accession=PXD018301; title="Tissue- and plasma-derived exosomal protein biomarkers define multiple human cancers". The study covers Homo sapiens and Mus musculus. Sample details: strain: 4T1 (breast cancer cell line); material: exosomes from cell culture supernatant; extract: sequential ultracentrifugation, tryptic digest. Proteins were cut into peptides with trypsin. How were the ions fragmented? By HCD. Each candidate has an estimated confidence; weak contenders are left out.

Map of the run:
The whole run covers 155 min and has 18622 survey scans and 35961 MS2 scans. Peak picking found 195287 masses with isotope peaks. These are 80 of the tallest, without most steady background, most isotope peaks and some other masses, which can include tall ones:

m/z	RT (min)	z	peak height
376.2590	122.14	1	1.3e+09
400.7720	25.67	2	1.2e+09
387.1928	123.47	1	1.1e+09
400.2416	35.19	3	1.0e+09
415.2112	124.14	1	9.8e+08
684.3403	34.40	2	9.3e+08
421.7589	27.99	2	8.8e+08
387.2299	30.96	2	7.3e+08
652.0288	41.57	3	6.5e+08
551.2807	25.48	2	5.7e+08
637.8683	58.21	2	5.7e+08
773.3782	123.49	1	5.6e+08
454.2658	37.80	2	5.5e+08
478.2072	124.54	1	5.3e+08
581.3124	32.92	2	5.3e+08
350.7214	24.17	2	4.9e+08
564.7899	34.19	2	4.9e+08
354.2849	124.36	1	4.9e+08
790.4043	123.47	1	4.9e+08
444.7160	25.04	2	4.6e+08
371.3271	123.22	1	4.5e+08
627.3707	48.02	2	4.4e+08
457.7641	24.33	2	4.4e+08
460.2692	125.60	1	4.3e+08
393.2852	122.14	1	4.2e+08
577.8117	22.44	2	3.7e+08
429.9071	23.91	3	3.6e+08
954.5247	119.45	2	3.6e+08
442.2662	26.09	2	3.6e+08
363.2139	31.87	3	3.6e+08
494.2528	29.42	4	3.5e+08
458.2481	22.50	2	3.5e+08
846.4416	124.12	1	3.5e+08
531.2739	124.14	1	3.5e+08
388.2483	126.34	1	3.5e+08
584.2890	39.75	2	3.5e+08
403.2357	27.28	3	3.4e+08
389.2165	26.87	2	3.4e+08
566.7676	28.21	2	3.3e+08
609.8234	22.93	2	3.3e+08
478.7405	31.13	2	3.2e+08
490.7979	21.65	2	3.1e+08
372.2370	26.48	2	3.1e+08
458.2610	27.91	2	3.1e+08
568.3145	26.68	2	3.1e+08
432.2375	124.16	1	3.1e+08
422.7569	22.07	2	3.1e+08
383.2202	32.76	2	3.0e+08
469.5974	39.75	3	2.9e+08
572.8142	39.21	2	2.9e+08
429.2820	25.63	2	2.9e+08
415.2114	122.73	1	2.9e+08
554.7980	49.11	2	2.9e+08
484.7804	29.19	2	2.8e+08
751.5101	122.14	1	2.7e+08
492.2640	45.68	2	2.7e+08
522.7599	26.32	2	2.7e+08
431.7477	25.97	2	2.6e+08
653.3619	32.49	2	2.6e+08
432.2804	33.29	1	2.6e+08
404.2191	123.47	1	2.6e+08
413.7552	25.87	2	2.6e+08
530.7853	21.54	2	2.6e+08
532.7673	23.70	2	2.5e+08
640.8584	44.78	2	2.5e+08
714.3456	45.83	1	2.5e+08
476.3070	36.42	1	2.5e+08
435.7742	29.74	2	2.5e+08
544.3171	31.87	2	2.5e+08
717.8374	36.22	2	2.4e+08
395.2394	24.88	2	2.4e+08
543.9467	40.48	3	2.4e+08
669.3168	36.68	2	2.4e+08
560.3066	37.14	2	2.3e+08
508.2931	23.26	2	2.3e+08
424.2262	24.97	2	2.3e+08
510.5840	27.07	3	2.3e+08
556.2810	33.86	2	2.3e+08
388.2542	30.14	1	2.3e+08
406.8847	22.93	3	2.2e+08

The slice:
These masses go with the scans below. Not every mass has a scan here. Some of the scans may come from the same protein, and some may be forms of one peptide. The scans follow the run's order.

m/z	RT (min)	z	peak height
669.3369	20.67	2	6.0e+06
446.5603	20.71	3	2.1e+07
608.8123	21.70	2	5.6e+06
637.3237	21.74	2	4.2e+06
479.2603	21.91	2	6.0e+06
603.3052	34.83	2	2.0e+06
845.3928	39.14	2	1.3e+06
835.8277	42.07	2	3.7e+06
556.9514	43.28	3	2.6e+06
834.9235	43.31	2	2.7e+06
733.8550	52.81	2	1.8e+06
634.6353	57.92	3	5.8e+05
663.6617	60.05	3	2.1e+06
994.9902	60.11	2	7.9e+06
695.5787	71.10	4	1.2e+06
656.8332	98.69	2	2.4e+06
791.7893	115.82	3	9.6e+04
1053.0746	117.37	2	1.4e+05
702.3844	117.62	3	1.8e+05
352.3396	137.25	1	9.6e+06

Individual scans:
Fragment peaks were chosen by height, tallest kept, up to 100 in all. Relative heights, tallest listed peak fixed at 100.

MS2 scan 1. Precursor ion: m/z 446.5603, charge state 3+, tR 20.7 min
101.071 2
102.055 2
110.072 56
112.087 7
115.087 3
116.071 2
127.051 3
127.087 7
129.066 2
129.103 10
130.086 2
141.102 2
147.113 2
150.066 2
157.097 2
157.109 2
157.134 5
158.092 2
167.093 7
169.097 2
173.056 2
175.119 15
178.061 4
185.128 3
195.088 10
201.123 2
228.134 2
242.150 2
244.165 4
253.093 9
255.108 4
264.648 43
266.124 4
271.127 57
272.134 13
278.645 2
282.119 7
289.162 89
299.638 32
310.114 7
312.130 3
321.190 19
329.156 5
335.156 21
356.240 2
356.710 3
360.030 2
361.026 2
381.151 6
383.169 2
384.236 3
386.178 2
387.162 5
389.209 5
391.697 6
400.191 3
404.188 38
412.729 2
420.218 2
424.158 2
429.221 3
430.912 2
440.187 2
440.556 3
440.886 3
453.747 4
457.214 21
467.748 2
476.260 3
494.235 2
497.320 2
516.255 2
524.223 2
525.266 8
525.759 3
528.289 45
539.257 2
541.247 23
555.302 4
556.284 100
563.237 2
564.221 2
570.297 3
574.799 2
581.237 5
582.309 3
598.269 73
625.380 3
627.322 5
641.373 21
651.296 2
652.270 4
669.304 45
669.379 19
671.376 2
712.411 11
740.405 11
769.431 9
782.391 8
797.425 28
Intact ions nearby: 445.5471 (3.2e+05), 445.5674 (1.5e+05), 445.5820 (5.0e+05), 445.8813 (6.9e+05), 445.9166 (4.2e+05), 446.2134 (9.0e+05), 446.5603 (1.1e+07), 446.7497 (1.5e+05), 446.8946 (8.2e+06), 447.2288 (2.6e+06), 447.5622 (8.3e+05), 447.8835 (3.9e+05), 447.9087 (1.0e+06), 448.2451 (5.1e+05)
Ranking:
  GDRAGVLAGHDNR	very strong, 99%
Source protein: Guanine nucleotide-binding protein G(I)/G(S)/G(T) subunit beta-2 (Gnb2, P62880) (or a close relative)
Fragment ions: {"int(AG-CO)": 101.071, "H immonium": 110.072, "R-NH3 immonium": 112.087, "int(AG)": 129.066, "int(GV-CO)": 129.103, "int(GV)": 157.097, "y1-H2O": 157.109, "int(LA-CO)": 157.134, "y1-NH3": 158.092, "int(GH-CO)": 167.093, "b2": 173.056, "y1": 175.119, "int(LA)": 185.128, "int(GH)": 195.088, "int(AGV)": 228.134, "int(LAG)": 242.150, "int(HD)": 253.093, "int(AGH)": 266.124, "y4^2": 271.127, "y2-NH3": 272.134, "b6^2": 278.645, "y2": 289.162, "y5^2": 299.638, "int(GHD)": 310.114, "b3-NH3": 312.130, "b3": 329.156, "y6^2": 335.156, "int(AGHD)": 381.151, "b4-NH3": 383.169, "int(RAGV)": 384.236, "y3-H2O": 386.178, "y3-NH3": 387.162, "y11^3": 389.209, "y7^2": 391.697, "b4": 400.191, "y3": 404.188, "int(GHDN)": 424.158, "a5": 429.221, "b5-NH3": 440.187, "p-H2O^3": 440.556, "p-NH3^3": 440.886, "b5": 457.214, "b10^2": 467.748, "b11-H2O^2": 516.255, "y4-NH3": 524.223, "a6": 528.289, "b6-NH3": 539.257, "y4": 541.247, "b6": 556.284, "y11-NH3^2": 574.799, "y5-NH3": 581.237, "y5": 598.269, "y6-H2O": 651.296, "y6": 669.304, "a8": 712.411, "b8": 740.405, "a9": 769.431, "y7": 782.391, "b9": 797.425}

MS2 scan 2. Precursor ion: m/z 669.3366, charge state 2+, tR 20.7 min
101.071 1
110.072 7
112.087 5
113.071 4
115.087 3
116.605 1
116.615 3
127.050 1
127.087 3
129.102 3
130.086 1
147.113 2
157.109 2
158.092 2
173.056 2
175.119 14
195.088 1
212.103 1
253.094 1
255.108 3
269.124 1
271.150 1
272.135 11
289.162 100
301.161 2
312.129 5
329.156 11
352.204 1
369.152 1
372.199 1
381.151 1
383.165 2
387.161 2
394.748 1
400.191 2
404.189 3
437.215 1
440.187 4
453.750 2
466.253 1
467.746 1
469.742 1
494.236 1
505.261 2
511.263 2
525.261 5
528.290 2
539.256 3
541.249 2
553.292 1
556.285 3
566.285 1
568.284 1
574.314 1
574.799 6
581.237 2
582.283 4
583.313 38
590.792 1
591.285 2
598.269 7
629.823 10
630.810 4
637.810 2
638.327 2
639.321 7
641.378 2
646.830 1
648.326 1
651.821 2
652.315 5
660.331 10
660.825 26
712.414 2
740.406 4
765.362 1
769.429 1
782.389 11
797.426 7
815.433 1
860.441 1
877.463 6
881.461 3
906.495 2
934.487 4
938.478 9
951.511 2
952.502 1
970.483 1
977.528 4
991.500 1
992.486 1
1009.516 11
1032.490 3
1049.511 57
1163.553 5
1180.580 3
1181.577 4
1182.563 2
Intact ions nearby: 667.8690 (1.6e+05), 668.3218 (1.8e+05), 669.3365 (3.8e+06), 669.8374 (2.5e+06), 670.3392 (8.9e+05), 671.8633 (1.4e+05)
The same neutral mass as scan 1, in a different charge state and at about the same time. Shared peaks include scan 1's b9, b10^2, y1, y2, y3, y4, y5 and y7.
Ranking:
  GDRAGVLAGHDNR	very strong, 99%
Source protein: Guanine nucleotide-binding protein G(I)/G(S)/G(T) subunit beta-2 (Gnb2, P62880) (or a close relative)
Fragment ions: {"H immonium": 110.072, "R-NH3 immonium": 112.087, "y1-H2O": 157.109, "y1-NH3": 158.092, "b2": 173.056, "y1": 175.119, "int(GH)": 195.088, "int(HD)": 253.094, "y2-H2O": 271.150, "y2-NH3": 272.135, "y2": 289.162, "a3": 301.161, "b3-NH3": 312.129, "b3": 329.156, "a4": 372.199, "int(AGHD)": 381.151, "b4-NH3": 383.165, "y3-NH3": 387.161, "b4": 400.191, "y3": 404.189, "b5-NH3": 440.187, "b10^2": 467.746, "y9^2": 469.742, "y10^2": 505.261, "b11^2": 525.261, "a6": 528.290, "b6-NH3": 539.256, "y4": 541.249, "b6": 556.285, "y11-NH3^2": 574.799, "y5-NH3": 581.237, "b12^2": 582.283, "y11^2": 583.313, "y5": 598.269, "p-H2O^2": 660.331, "p-NH3^2": 660.825, "a8": 712.414, "b8": 740.406, "y7-NH3": 765.362, "a9": 769.429, "y7": 782.389, "b9": 797.426, "y8": 881.461, "a10": 906.495, "b10": 934.487, "y9": 938.478, "y10-H2O": 991.500, "y10-NH3": 992.486, "y10": 1009.516, "b11-NH3": 1032.490, "b11": 1049.511, "b12": 1163.553}

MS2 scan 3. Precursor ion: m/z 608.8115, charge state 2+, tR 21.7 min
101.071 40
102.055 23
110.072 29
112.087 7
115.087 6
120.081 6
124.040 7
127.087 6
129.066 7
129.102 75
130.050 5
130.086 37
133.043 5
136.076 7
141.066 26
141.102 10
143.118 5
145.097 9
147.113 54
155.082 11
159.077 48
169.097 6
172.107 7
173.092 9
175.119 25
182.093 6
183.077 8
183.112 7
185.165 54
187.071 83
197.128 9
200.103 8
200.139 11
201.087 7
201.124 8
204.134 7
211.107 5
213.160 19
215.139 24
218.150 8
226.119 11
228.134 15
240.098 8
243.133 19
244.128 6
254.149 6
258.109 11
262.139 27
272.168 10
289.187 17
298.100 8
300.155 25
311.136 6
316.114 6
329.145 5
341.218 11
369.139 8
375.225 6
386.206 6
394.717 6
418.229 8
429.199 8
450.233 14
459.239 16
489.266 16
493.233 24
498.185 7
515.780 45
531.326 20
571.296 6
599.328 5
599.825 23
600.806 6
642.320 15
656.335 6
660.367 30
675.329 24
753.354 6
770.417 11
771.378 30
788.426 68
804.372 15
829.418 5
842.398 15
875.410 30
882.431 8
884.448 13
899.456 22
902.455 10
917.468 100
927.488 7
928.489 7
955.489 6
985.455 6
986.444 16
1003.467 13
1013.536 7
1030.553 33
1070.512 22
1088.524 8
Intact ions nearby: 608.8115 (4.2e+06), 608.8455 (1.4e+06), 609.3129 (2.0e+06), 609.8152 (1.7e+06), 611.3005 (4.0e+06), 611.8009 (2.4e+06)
Ranking:
  GEIEQERLDK	weak, 50%
  GEIEQERIDK	weak, 50%
Source protein: Plasma membrane calcium-transporting ATPase 1 (Atp2b1, G5E829) (or a close relative)
Fragment ions, taking the likeliest candidate: {"Q immonium": 101.071, "E immonium": 102.055, "R-NH3 immonium": 112.087, "y1-H2O": 129.102, "y1-NH3": 130.086, "y1": 147.113, "a2": 159.077, "b2": 187.071, "int(EI-CO)": 215.139, "int(EQ-H2O)": 240.098, "int(EI)": 243.133, "y2-H2O": 244.128, "int(EQ)": 258.109, "y2": 262.139, "b3": 300.155, "y3": 375.225, "y6-NH3^2": 386.206, "y6^2": 394.717, "b4": 429.199, "y7-H2O^2": 450.233, "y7^2": 459.239, "y8^2": 515.780, "y4": 531.326, "y9-H2O^2": 571.296, "y5": 660.367, "y6-H2O": 770.417, "y6": 788.426, "b7": 842.398, "y7-H2O": 899.456, "y7": 917.468, "a8": 927.488, "a8 isotope": 928.489, "b8": 955.489, "y8": 1030.553, "b9": 1070.512}

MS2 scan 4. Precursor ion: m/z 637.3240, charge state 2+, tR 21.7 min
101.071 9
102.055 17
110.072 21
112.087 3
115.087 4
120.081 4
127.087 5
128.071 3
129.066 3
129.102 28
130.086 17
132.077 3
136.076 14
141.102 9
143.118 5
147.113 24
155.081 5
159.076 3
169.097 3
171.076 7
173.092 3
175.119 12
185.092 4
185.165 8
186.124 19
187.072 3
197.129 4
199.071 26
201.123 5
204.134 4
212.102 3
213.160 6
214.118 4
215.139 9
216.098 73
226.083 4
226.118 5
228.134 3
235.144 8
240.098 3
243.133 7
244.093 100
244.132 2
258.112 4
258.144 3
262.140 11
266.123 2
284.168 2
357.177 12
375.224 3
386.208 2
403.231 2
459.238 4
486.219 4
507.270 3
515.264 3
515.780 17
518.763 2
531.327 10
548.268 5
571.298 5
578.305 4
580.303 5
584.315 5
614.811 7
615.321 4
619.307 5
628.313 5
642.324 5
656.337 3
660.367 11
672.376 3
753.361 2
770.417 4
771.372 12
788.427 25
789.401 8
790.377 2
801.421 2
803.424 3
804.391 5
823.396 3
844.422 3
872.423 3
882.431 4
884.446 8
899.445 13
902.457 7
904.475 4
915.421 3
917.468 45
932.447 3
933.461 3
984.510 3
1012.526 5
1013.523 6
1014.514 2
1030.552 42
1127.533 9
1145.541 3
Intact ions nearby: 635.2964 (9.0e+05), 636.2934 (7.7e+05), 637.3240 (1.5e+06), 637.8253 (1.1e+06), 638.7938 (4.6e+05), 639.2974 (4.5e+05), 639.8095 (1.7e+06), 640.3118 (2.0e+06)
Ranking:
  [Carbamidomethyl]-GEIEQERIDK	moderate, 80%
  [Carbamidomethyl]-GEIEQERLDK	very weak, 5%
Source protein: Plasma membrane calcium-transporting ATPase 1 (Atp2b1, G5E829) (or a close relative)
Fragment ions, taking the likeliest candidate: {"Q immonium": 101.071, "E immonium": 102.055, "R-NH3 immonium": 112.087, "y1-H2O": 129.102, "y1-NH3": 130.086, "y1": 147.113, "int(EI-CO)": 215.139, "a2": 216.098, "b2-H2O": 226.083, "int(EI)": 243.133, "b2": 244.093, "y2-H2O": 244.132, "y2": 262.140, "b3": 357.177, "y3": 375.224, "y7^2": 459.238, "b4": 486.219, "y8-NH3^2": 507.270, "y8^2": 515.780, "y4": 531.327, "y9-H2O^2": 571.298, "y9^2": 580.303, "p-H2O^2": 628.313, "y5": 660.367, "y6-H2O": 770.417, "y6": 788.427, "y7": 917.468, "y8-NH3": 1013.523, "y8": 1030.552, "b9": 1127.533}

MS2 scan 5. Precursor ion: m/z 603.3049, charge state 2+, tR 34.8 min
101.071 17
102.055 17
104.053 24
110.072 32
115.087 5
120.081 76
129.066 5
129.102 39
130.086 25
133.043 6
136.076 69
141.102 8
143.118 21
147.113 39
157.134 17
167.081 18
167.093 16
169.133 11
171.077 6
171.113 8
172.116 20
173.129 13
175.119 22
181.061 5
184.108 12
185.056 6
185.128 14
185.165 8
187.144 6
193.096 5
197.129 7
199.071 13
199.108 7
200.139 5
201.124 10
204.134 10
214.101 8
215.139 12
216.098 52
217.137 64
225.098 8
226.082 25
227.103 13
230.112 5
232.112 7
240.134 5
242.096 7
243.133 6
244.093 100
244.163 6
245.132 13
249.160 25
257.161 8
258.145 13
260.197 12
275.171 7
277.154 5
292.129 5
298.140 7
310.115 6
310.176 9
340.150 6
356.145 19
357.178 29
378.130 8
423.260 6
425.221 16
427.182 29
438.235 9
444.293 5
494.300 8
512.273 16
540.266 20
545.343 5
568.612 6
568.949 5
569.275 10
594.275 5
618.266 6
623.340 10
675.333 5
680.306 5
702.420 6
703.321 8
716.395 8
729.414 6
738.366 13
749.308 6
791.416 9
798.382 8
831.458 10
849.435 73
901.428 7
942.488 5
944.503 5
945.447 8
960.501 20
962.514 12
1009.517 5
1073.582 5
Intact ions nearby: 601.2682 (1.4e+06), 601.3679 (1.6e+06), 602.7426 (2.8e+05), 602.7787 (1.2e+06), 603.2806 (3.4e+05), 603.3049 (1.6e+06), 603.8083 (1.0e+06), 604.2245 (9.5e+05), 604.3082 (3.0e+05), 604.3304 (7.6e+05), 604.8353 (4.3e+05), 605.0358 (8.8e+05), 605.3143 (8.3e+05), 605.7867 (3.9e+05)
Ranking:
  NEIPEEALYK	very strong, 99%
Source protein: Plasma membrane calcium-transporting ATPase 1 (Atp2b1, G5E829)
Fragment ions: {"E immonium": 102.055, "y1-H2O": 129.102, "y1-NH3": 130.086, "Y immonium": 136.076, "y1": 147.113, "a2": 216.098, "b2-H2O": 226.082, "b2": 244.093, "y2": 310.176, "b3-NH3": 340.150, "int(PEE)": 356.145, "b3": 357.178, "y3": 423.260, "y7^2": 425.221, "int(PEEA)": 427.182, "y4": 494.300, "int(PEEAL)": 540.266, "y5": 623.340, "y7": 849.435, "y8-H2O": 944.503, "y8": 962.514}

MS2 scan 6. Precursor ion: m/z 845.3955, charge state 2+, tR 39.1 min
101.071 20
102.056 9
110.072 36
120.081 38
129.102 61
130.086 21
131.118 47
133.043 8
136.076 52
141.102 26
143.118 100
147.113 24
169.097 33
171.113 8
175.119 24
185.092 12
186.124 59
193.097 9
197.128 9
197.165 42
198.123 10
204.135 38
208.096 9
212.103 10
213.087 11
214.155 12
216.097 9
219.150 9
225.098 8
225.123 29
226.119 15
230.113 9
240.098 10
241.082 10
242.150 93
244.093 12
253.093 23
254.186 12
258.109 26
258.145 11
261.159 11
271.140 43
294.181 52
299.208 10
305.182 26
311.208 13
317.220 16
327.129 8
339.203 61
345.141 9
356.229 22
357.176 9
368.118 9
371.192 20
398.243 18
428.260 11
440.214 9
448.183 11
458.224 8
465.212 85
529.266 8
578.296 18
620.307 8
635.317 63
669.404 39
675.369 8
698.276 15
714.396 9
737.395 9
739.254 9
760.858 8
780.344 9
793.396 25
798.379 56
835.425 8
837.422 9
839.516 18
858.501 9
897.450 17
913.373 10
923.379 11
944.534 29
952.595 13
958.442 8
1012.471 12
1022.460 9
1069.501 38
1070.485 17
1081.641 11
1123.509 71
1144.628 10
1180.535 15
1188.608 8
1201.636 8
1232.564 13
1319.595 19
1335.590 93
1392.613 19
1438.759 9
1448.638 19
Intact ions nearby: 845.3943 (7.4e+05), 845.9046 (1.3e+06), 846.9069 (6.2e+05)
Ranking: no reliable match

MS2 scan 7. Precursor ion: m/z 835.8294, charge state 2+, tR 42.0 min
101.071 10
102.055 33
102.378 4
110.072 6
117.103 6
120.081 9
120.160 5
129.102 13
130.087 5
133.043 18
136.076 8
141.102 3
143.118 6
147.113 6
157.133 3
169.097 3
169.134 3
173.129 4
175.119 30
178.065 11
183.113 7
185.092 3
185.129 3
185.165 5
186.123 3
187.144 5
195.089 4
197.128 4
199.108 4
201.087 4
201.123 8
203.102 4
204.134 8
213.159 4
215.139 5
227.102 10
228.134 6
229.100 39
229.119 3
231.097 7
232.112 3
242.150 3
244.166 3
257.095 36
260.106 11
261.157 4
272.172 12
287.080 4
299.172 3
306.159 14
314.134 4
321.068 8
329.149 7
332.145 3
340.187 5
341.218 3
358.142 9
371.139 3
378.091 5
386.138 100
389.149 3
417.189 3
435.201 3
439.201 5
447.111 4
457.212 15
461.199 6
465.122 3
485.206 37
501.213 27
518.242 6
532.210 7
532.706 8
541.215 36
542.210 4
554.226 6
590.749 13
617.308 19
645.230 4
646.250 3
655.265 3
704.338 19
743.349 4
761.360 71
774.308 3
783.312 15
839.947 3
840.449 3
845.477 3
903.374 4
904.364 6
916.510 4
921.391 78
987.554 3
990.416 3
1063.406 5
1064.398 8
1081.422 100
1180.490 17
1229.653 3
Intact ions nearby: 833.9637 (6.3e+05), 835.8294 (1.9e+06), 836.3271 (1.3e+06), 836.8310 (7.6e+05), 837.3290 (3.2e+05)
Ranking: unknown

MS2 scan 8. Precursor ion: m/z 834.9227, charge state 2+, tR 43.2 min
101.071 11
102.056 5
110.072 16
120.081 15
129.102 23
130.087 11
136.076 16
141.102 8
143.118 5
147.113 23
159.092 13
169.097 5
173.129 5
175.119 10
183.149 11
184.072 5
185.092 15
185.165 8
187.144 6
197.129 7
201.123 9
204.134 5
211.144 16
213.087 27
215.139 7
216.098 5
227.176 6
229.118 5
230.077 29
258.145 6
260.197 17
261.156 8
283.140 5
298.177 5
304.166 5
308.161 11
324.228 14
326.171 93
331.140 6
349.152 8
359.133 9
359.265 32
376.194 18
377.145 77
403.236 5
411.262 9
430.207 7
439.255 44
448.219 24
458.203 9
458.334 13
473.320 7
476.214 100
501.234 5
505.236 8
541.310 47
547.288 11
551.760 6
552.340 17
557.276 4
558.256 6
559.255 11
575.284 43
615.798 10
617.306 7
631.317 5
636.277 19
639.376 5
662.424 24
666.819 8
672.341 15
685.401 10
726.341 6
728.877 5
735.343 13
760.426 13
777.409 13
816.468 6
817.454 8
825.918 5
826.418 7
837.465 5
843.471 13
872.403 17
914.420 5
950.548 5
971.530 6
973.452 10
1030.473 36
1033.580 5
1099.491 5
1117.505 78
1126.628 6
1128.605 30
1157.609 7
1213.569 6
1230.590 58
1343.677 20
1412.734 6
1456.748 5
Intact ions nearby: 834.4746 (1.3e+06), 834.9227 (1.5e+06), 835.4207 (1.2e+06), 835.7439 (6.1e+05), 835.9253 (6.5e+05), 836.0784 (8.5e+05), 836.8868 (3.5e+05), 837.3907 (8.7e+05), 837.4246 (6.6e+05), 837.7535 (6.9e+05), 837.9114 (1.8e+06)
Ranking:
  DPLLLSGTHVMEGSGR	very strong, 99%
Source protein: Plasma membrane calcium-transporting ATPase 1 (Atp2b1, G5E829)
Fragment ions: {"E immonium": 102.056, "H immonium": 110.072, "int(LS-CO)": 173.129, "y1": 175.119, "int(PL-CO)": 183.149, "a2": 185.092, "int(LS)": 201.123, "int(PL)": 211.144, "b2": 213.087, "int(LL)": 227.176, "int(LSG)": 258.145, "a3": 298.177, "b3-H2O": 308.161, "int(PLL)": 324.228, "b3": 326.171, "y4": 376.194, "a4": 411.262, "b4": 439.255, "y5": 505.236, "b5": 552.340, "y11^2": 559.255, "y12^2": 615.798, "y6": 636.277, "b6": 639.376, "y13^2": 672.341, "y14^2": 728.877, "y7": 735.343, "y15^2": 777.409, "p-H2O^2": 825.918, "p-H2O^2 isotope": 826.418, "y8": 872.403, "y9": 973.452, "y10": 1030.473, "y11-H2O": 1099.491, "y11": 1117.505, "y12-NH3": 1213.569, "y12": 1230.590, "y13": 1343.677, "y14": 1456.748}

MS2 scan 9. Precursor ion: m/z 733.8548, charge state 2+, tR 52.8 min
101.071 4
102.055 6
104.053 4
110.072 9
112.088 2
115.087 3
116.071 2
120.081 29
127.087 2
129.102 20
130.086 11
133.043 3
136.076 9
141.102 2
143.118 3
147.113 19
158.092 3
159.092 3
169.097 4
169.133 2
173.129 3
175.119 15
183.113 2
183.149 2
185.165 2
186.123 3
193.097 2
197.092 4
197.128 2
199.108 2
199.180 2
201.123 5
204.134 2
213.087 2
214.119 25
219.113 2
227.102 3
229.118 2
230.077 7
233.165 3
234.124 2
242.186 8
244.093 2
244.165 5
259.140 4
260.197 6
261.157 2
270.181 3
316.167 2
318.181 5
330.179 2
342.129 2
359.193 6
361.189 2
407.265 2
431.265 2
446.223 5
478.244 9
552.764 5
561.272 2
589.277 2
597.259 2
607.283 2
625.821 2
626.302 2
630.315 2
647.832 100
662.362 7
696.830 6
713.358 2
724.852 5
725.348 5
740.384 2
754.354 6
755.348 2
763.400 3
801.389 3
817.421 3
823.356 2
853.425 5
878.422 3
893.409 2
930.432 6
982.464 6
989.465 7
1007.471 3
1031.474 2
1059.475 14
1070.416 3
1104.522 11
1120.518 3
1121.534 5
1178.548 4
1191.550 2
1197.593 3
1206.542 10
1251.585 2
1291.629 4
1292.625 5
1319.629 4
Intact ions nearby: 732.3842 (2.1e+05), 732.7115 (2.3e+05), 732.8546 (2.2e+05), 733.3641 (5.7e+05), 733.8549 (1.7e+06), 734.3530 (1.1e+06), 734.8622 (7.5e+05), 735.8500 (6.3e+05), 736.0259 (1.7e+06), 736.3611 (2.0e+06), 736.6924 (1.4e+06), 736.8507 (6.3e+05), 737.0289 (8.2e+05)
Ranking:
  [Carbamyl]-EGVREVFEMATR	strong, 85%
  none of these	very weak, 15%
Source protein: Rho-related GTP-binding protein RhoC (Rhoc, Q62159)
Fragment ions: {"E immonium": 102.055, "M immonium": 104.053, "R-NH3 immonium": 112.088, "F immonium": 120.081, "y1-NH3": 158.092, "y1": 175.119, "int(EV-CO)": 201.123, "int(EV)": 229.118, "b2": 230.077, "y2-NH3": 259.140, "y3-NH3": 330.179, "y4": 478.244, "y9-NH3^2": 561.272, "y5-H2O": 589.277, "b5-NH3": 597.259, "y5": 607.283, "y11^2": 647.832, "b6": 713.358, "p-H2O^2": 724.852, "p-NH3^2": 725.348, "y6": 754.354, "y7": 853.425, "y8": 982.464, "b8": 989.465, "b9": 1120.518, "y9-NH3": 1121.534, "b10": 1191.550}

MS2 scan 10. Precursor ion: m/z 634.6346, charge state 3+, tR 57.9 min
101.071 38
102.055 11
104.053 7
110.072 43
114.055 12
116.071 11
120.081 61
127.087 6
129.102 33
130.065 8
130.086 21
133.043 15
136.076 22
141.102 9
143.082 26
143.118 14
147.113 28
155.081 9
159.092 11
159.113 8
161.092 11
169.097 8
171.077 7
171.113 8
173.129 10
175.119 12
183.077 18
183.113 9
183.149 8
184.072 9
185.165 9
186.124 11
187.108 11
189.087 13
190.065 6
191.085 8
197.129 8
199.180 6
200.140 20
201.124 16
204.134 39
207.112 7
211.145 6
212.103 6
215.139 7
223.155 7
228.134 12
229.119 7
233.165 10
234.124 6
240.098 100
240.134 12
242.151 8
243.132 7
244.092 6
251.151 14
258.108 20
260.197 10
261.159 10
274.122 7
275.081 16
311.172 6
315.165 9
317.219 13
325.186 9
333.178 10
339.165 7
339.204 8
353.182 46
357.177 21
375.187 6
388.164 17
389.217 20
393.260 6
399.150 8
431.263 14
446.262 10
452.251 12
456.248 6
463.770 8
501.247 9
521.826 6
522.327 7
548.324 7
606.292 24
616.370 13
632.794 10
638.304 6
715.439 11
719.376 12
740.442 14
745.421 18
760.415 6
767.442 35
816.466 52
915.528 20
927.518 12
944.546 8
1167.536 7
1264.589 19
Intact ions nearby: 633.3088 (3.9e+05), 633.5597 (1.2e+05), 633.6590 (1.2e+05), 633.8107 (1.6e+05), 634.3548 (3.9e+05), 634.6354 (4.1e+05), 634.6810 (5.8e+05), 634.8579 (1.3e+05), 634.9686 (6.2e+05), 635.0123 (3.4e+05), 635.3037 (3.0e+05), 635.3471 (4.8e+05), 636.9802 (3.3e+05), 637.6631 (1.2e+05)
Ranking:
  [Carbamidomethyl]-C[Carbamidomethyl]GILHPGEDFLC[Carbamidomethyl]LEGK	moderate, 65%
  [Carbamidomethyl]-C[Carbamidomethyl]GIIHPGEDFLC[Carbamidomethyl]LEGK	very weak, 10%
  none of these	very weak, 25%
Source protein: Plasma membrane calcium-transporting ATPase 1 (Atp2b1, G5E829) (or a close relative), if the peptide is right
Fragment ions, taking the likeliest candidate: {"E immonium": 102.055, "H immonium": 110.072, "F immonium": 120.081, "y1-H2O": 129.102, "y1-NH3": 130.086, "C(cam) immonium": 133.043, "y1": 147.113, "y2-H2O": 186.124, "y2-NH3": 187.108, "a1": 190.065, "y2": 204.134, "b2": 275.081, "y3-H2O": 315.165, "y3": 333.178, "b3": 388.164, "int(PGED)": 399.150, "y4": 446.262, "b4": 501.247, "y5": 606.292, "y11^2": 632.794, "b5": 638.304, "y6": 719.376, "y10": 1167.536, "y11": 1264.589}

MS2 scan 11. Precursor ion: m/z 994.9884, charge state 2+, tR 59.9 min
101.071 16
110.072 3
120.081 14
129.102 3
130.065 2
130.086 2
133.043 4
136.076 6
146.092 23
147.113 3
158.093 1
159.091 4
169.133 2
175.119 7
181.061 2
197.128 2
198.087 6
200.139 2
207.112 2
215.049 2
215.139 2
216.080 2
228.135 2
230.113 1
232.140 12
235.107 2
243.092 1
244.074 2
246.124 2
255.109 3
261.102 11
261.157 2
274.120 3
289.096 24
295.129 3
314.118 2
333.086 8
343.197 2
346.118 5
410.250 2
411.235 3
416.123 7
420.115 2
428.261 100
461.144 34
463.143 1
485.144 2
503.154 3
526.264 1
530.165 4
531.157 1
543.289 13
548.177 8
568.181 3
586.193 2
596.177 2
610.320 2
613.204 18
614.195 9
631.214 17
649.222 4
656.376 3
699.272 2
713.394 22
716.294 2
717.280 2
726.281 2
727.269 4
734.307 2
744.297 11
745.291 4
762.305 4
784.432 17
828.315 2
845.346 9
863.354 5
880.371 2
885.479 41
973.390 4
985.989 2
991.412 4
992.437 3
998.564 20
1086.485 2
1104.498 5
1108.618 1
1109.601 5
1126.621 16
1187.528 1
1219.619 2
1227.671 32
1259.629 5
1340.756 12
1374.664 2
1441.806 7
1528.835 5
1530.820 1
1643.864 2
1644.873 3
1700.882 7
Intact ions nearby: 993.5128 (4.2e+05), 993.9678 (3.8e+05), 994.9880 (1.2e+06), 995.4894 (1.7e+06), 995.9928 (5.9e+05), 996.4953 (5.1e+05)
Ranking:
  [Carbamidomethyl]-AC[Carbamidomethyl]GDSTLTQITAGLDPVGR	strong, 85%
  none of these	very weak, 15%
Source protein: Guanine nucleotide-binding protein G(I)/G(S)/G(T) subunit beta-2 (Gnb2, P62880)
Fragment ions: {"a1": 101.071, "C(cam) immonium": 133.043, "y1-NH3": 158.093, "int(PV-CO)": 169.133, "y1": 175.119, "int(PV)": 197.128, "int(TL)": 215.139, "int(TQ)": 230.113, "y2": 232.140, "a2": 261.102, "b2": 289.096, "int(C[Carbamidomethyl]GD)": 333.086, "int(LTQ)": 343.197, "b3": 346.118, "y4-H2O": 410.250, "y4-NH3": 411.235, "int(C[Carbamidomethyl]GDS)": 420.115, "y4": 428.261, "b4": 461.144, "y5-NH3": 526.264, "b5-H2O": 530.165, "y5": 543.289, "b5": 548.177, "b6-H2O": 631.214, "b6": 649.222, "y6": 656.376, "y7": 713.394, "b7-H2O": 744.297, "b7": 762.305, "y8": 784.432, "b8-H2O": 845.346, "b8": 863.354, "y9": 885.479, "p-H2O^2": 985.989, "b9": 991.412, "y10": 998.564, "b10-H2O": 1086.485, "b10": 1104.498, "y11-H2O": 1108.618, "y11-NH3": 1109.601, "y11": 1126.621, "b11-H2O": 1187.528, "y12": 1227.671, "y13": 1340.756, "y14": 1441.806, "y15": 1528.835, "y16": 1643.864, "y16 isotope": 1644.873, "y17": 1700.882}

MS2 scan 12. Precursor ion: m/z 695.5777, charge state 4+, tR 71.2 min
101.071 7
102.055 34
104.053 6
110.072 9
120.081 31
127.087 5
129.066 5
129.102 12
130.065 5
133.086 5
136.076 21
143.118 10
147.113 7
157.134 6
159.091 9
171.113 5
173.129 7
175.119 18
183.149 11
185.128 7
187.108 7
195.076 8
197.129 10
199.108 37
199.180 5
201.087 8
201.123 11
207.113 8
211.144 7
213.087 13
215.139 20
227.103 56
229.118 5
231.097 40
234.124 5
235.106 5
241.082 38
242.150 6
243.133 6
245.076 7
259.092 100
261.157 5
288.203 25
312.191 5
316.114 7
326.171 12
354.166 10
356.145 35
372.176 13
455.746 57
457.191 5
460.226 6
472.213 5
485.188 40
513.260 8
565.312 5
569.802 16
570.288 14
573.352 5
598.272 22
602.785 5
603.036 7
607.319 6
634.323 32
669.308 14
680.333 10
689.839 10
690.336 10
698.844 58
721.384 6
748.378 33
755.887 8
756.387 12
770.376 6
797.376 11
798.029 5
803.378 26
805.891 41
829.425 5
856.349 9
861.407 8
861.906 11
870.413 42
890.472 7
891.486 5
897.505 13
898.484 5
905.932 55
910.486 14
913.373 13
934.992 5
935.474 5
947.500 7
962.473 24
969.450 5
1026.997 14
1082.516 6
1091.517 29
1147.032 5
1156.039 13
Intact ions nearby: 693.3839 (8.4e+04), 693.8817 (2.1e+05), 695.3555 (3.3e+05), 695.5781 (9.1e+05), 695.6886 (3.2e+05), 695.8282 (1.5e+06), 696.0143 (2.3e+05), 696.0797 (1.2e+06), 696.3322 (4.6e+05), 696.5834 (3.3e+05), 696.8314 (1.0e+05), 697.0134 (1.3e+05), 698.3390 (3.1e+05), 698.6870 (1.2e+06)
Ranking:
  EEIPEEELAEDVEEIDHAERELR	very strong, 99%
Source protein: Plasma membrane calcium-transporting ATPase 1 (Atp2b1, G5E829)
Fragment ions: {"a1": 102.055, "H immonium": 110.072, "int(LA-CO)": 157.134, "y1": 175.119, "int(IP-CO)": 183.149, "int(LA)": 185.128, "int(PE-CO)": 199.108, "int(AE)": 201.087, "int(VE-CO)": 201.123, "int(IP)": 211.144, "int(EI-CO)": 215.139, "int(PE)": 227.103, "int(VE)": 229.118, "a2": 231.097, "b2-H2O": 241.082, "int(EI)": 243.133, "int(ED)": 245.076, "b2": 259.092, "y2": 288.203, "int(AED)": 316.114, "b3-H2O": 354.166, "int(PEE)": 356.145, "b3": 372.176, "y7^2": 455.746, "int(PEEE)": 485.188, "y8^2": 513.260, "y9^2": 569.802, "y4": 573.352, "b5": 598.272, "y20^4": 602.785, "y20^4 isotope": 603.036, "y10^2": 634.323, "int(PEEELA)": 669.308, "y11-H2O^2": 689.839, "y11-NH3^2": 690.336, "y11^2": 698.844, "y12^2": 748.378, "y13-NH3^2": 797.376, "y20^3": 803.378, "y13^2": 805.891, "b7": 856.349, "y14-H2O^2": 861.407, "y14-NH3^2": 861.906, "y14^2": 870.413, "y15^2": 905.932, "y7": 910.486, "y16^2": 962.473, "y17^2": 1026.997, "y18-H2O^2": 1082.516, "y18^2": 1091.517, "y19-H2O^2": 1147.032, "y19^2": 1156.039}

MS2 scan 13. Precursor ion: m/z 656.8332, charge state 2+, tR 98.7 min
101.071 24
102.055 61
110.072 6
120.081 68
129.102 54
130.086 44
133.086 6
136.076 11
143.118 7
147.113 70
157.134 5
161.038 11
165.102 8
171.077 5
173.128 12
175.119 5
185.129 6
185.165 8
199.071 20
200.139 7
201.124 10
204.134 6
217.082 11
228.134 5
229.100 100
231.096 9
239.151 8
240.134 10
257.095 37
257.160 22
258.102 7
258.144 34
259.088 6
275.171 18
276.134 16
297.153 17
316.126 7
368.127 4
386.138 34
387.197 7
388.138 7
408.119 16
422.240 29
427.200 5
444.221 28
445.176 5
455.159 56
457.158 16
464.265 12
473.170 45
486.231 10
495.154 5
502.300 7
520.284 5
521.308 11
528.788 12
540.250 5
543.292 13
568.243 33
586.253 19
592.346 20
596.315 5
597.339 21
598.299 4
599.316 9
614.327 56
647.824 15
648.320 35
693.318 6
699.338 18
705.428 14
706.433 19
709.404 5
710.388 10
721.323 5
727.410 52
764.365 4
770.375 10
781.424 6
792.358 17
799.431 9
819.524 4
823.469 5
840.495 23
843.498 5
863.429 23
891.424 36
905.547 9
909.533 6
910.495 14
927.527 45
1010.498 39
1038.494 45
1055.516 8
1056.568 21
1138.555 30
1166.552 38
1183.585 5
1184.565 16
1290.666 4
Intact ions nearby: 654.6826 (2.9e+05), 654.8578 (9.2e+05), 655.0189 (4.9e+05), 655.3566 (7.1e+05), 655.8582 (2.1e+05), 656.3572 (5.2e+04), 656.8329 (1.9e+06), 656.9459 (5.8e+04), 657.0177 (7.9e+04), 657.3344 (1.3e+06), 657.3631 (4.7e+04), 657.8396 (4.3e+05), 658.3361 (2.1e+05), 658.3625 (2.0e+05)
Ranking:
  VNNSKANYFQK	strong, 85%
  none of these	very weak, 15%
Source protein: Tectonic-3 (Tctn3, Q8R2Q6)
Fragment ions: {"Q immonium": 101.071, "F immonium": 120.081, "y1-H2O": 129.102, "y1-NH3": 130.086, "Y immonium": 136.076, "y1": 147.113, "y2-H2O": 257.160, "y2-NH3": 258.144, "y2": 275.171, "int(NNS)": 316.126, "y3": 422.240, "int(NNSK)": 444.221, "b5": 543.292, "b6-H2O": 596.315, "y10-H2O^2": 598.299, "b6": 614.327, "p-H2O^2": 647.824, "p-NH3^2": 648.320, "y5": 699.338, "y6": 770.375, "a8": 863.429, "b8": 891.424, "a9": 1010.498, "b9": 1038.494, "a10": 1138.555, "b10": 1166.552}

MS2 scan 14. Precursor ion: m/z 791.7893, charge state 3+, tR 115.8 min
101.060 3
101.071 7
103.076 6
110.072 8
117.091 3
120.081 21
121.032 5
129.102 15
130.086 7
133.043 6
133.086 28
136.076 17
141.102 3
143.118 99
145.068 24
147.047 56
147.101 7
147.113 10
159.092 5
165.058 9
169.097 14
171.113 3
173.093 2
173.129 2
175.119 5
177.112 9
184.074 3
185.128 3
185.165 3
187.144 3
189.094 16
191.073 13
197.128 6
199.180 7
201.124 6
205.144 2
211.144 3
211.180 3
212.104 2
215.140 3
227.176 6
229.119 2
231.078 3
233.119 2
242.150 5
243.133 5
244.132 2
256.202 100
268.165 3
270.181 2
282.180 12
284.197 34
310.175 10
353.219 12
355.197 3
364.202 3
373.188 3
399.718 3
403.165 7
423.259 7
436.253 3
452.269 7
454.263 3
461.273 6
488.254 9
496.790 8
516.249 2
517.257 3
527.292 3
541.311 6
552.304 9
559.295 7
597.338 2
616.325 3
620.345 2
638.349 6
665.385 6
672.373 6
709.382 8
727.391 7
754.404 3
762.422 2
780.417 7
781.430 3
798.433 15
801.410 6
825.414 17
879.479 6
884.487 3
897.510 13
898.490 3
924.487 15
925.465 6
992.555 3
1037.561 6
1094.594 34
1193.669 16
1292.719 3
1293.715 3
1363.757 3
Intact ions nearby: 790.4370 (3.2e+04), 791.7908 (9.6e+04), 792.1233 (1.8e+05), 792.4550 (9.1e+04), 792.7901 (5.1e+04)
Ranking:
  [Carbamidomethyl]-IIPAIATTTAAVVGLVC[Carbamidomethyl]LELYK	strong, 85%
  none of these	very weak, 15%
Source protein: Ubiquitin-like modifier-activating enzyme 1 (Uba1, Q02053)
Fragment ions: {"y1-H2O": 129.102, "y1-NH3": 130.086, "C(cam) immonium": 133.043, "Y immonium": 136.076, "int(PA-CO)": 141.102, "a1": 143.118, "y1": 147.113, "int(PA)": 169.097, "b1": 171.113, "int(AT)": 173.093, "int(AI)": 185.128, "int(IP)": 211.144, "int(LE-CO)": 215.140, "int(AAV)": 242.150, "int(LE)": 243.133, "a2": 256.202, "int(AVV)": 270.181, "int(IPA)": 282.180, "b2": 284.197, "y2": 310.175, "int(PAIA)": 353.219, "int(LVC[Carbamidomethyl])": 373.188, "int(C[Carbamidomethyl]LE)": 403.165, "y3": 423.259, "int(PAIAT)": 454.263, "int(C[Carbamidomethyl]LEL)": 516.249, "y4": 552.304, "y10^2": 597.338, "y11-NH3^2": 638.349, "y5": 665.385, "y13-NH3^2": 709.382, "y6": 825.414, "y7": 924.487, "y8": 1037.561, "y9": 1094.594, "y10": 1193.669, "y11": 1292.719, "y11 isotope": 1293.715, "y12": 1363.757}

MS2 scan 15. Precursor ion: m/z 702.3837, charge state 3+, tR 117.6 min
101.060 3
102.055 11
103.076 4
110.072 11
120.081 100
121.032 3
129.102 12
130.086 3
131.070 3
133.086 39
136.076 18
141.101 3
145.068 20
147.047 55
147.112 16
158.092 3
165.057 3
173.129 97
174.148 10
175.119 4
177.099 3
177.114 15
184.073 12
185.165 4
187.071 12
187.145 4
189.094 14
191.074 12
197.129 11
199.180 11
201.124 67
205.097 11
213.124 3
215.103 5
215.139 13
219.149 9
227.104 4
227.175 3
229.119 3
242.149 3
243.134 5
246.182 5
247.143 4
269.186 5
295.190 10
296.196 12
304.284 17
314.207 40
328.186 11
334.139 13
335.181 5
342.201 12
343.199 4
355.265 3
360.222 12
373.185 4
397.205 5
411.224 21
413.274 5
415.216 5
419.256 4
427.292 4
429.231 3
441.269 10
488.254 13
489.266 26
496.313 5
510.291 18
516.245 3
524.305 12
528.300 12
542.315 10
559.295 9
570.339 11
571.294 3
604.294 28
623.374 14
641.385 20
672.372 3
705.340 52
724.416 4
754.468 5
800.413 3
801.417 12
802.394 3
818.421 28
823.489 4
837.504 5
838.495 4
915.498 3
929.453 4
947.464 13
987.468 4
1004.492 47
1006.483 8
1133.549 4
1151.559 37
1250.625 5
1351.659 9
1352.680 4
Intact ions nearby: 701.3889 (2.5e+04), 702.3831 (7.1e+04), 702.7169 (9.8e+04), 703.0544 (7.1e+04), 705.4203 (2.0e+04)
Ranking:
  SLLIDVITVFGELTDENVK	very strong, 99%
Source protein: Vacuolar protein sorting-associated protein VTA1 homolog (Vta1, Q9CR26)
Fragment ions: {"E immonium": 102.055, "F immonium": 120.081, "y1-H2O": 129.102, "y1-NH3": 130.086, "y1": 147.112, "a2": 173.129, "int(GE)": 187.071, "int(IT-CO)": 187.145, "int(IT-H2O)": 197.129, "int(LL-CO)": 199.180, "b2": 201.124, "int(FG)": 205.097, "int(DV)": 215.103, "int(IT)": 215.139, "int(VF-CO)": 219.149, "int(LL)": 227.175, "int(ID)": 229.119, "int(EL)": 243.134, "y2": 246.182, "int(VF)": 247.143, "b3-H2O": 296.196, "b3": 314.207, "int(IDV)": 328.186, "int(FGE)": 334.139, "int(LID)": 342.201, "y3-NH3": 343.199, "y3": 360.222, "int(VITV)": 413.274, "b4": 427.292, "int(DVIT)": 429.231, "int(LIDV)": 441.269, "y4": 489.266, "b5-H2O": 524.305, "b5": 542.315, "y5": 604.294, "b6-H2O": 623.374, "b6": 641.385, "y6": 705.340, "b7": 754.468, "y7-H2O": 800.413, "y7": 818.421, "b8-H2O": 837.504, "y8-H2O": 929.453, "y8": 947.464, "y9-NH3": 987.468, "y9": 1004.492, "y10-H2O": 1133.549, "y10": 1151.559, "y11": 1250.625, "y12": 1351.659}

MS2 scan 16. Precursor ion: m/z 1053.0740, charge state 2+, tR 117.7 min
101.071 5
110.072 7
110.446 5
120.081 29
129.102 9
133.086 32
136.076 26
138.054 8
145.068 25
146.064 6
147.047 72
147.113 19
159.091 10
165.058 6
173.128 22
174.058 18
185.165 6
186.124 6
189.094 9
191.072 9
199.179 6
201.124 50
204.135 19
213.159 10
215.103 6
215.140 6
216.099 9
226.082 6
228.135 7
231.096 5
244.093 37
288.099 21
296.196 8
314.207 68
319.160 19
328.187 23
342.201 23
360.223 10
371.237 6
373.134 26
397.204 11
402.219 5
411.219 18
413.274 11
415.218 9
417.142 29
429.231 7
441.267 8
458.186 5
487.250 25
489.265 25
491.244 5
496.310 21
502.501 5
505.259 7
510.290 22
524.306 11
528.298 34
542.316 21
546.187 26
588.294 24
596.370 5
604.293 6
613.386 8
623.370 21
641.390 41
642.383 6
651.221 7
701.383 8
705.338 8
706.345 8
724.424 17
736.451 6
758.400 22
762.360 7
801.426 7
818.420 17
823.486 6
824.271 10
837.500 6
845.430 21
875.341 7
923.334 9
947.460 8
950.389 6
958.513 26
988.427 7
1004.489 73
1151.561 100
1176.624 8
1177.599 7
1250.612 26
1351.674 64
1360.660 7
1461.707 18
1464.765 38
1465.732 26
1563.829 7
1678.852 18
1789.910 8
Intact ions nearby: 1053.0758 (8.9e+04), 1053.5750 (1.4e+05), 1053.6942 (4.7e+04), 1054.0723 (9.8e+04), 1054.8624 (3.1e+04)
Same neutral mass as scan 15, in a different charge state and at about the same time. Shared peaks include scan 15's y5, y6, y7, y8, y9, y10, y11 and y12.
Ranking:
  SLLIDVITVFGELTDENVK	very strong, 99%
Source protein: Vacuolar protein sorting-associated protein VTA1 homolog (Vta1, Q9CR26)
Fragment ions: {"F immonium": 120.081, "y1-H2O": 129.102, "y1": 147.113, "a2": 173.128, "int(VI-CO)": 185.165, "b2": 201.124, "int(VI)": 213.159, "int(DV)": 215.103, "int(IT)": 215.140, "int(EN-CO)": 216.099, "int(EN-H2O)": 226.082, "int(EN)": 244.093, "b3-H2O": 296.196, "b3": 314.207, "int(IDV)": 328.187, "int(LID)": 342.201, "y3": 360.223, "int(VITV)": 413.274, "int(DVIT)": 429.231, "int(LIDV)": 441.267, "int(DENV)": 458.186, "y4": 489.265, "b5-H2O": 524.306, "b5": 542.316, "y5": 604.293, "b6-H2O": 623.370, "b6": 641.390, "y6": 705.338, "b7-H2O": 736.451, "y7": 818.420, "b8-H2O": 837.500, "y8": 947.460, "y9": 1004.489, "y10": 1151.561, "y11": 1250.612, "y12": 1351.674, "y13": 1464.765, "y14": 1563.829, "y15": 1678.852}

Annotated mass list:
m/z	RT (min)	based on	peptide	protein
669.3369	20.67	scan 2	GDRAGVLAGHDNR	Gnb2 (or a close relative)
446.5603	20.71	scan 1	GDRAGVLAGHDNR	Gnb2 (or a close relative)
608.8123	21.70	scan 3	GEIEQERLDK (I or L uncertain)	Atp2b1 (or a close relative)
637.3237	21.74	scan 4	[Carbamidomethyl]-GEIEQERIDK (I or L uncertain)	Atp2b1 (or a close relative)
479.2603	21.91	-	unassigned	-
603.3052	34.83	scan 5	NEIPEEALYK	Atp2b1
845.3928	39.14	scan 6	unassigned	-
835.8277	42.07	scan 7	unassigned	-
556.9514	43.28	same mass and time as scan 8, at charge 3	DPLLLSGTHVMEGSGR	Atp2b1
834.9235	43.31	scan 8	DPLLLSGTHVMEGSGR	Atp2b1
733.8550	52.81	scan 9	[Carbamyl]-EGVREVFEMATR	Rhoc
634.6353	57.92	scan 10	[Carbamidomethyl]-C[Carbamidomethyl]GILHPGEDFLC[Carbamidomethyl]LEGK (uncertain)	Atp2b1 (or a close relative), if the peptide is right
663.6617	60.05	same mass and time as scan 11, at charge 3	[Carbamidomethyl]-AC[Carbamidomethyl]GDSTLTQITAGLDPVGR	Gnb2
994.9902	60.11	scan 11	[Carbamidomethyl]-AC[Carbamidomethyl]GDSTLTQITAGLDPVGR	Gnb2
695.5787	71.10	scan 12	EEIPEEELAEDVEEIDHAERELR	Atp2b1
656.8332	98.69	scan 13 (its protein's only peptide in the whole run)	VNNSKANYFQK	Tctn3 (rests on one peptide)
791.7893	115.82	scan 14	[Carbamidomethyl]-IIPAIATTTAAVVGLVC[Carbamidomethyl]LELYK	Uba1
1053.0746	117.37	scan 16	SLLIDVITVFGELTDENVK	Vta1
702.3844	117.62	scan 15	SLLIDVITVFGELTDENVK	Vta1
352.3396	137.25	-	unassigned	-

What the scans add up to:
- Scans 1, 2 and 11: 2 peptides of Guanine nucleotide-binding protein G(I)/G(S)/G(T) subunit beta-2 (Gnb2, P62880). These scans cover residues 24-42 and 302-314 of its 340 residues. 1 of the peptides could also come from a close relative.
- Scans 3, 4, 5, 8 and 12: 5 peptides of Plasma membrane calcium-transporting ATPase 1 (Atp2b1, G5E829). These scans cover residues 257-272, 565-574, 748-757 and 1079-1101 of its 1220 residues. 2 of the peptides could also come from a close relative. Scan 10 may belong here too.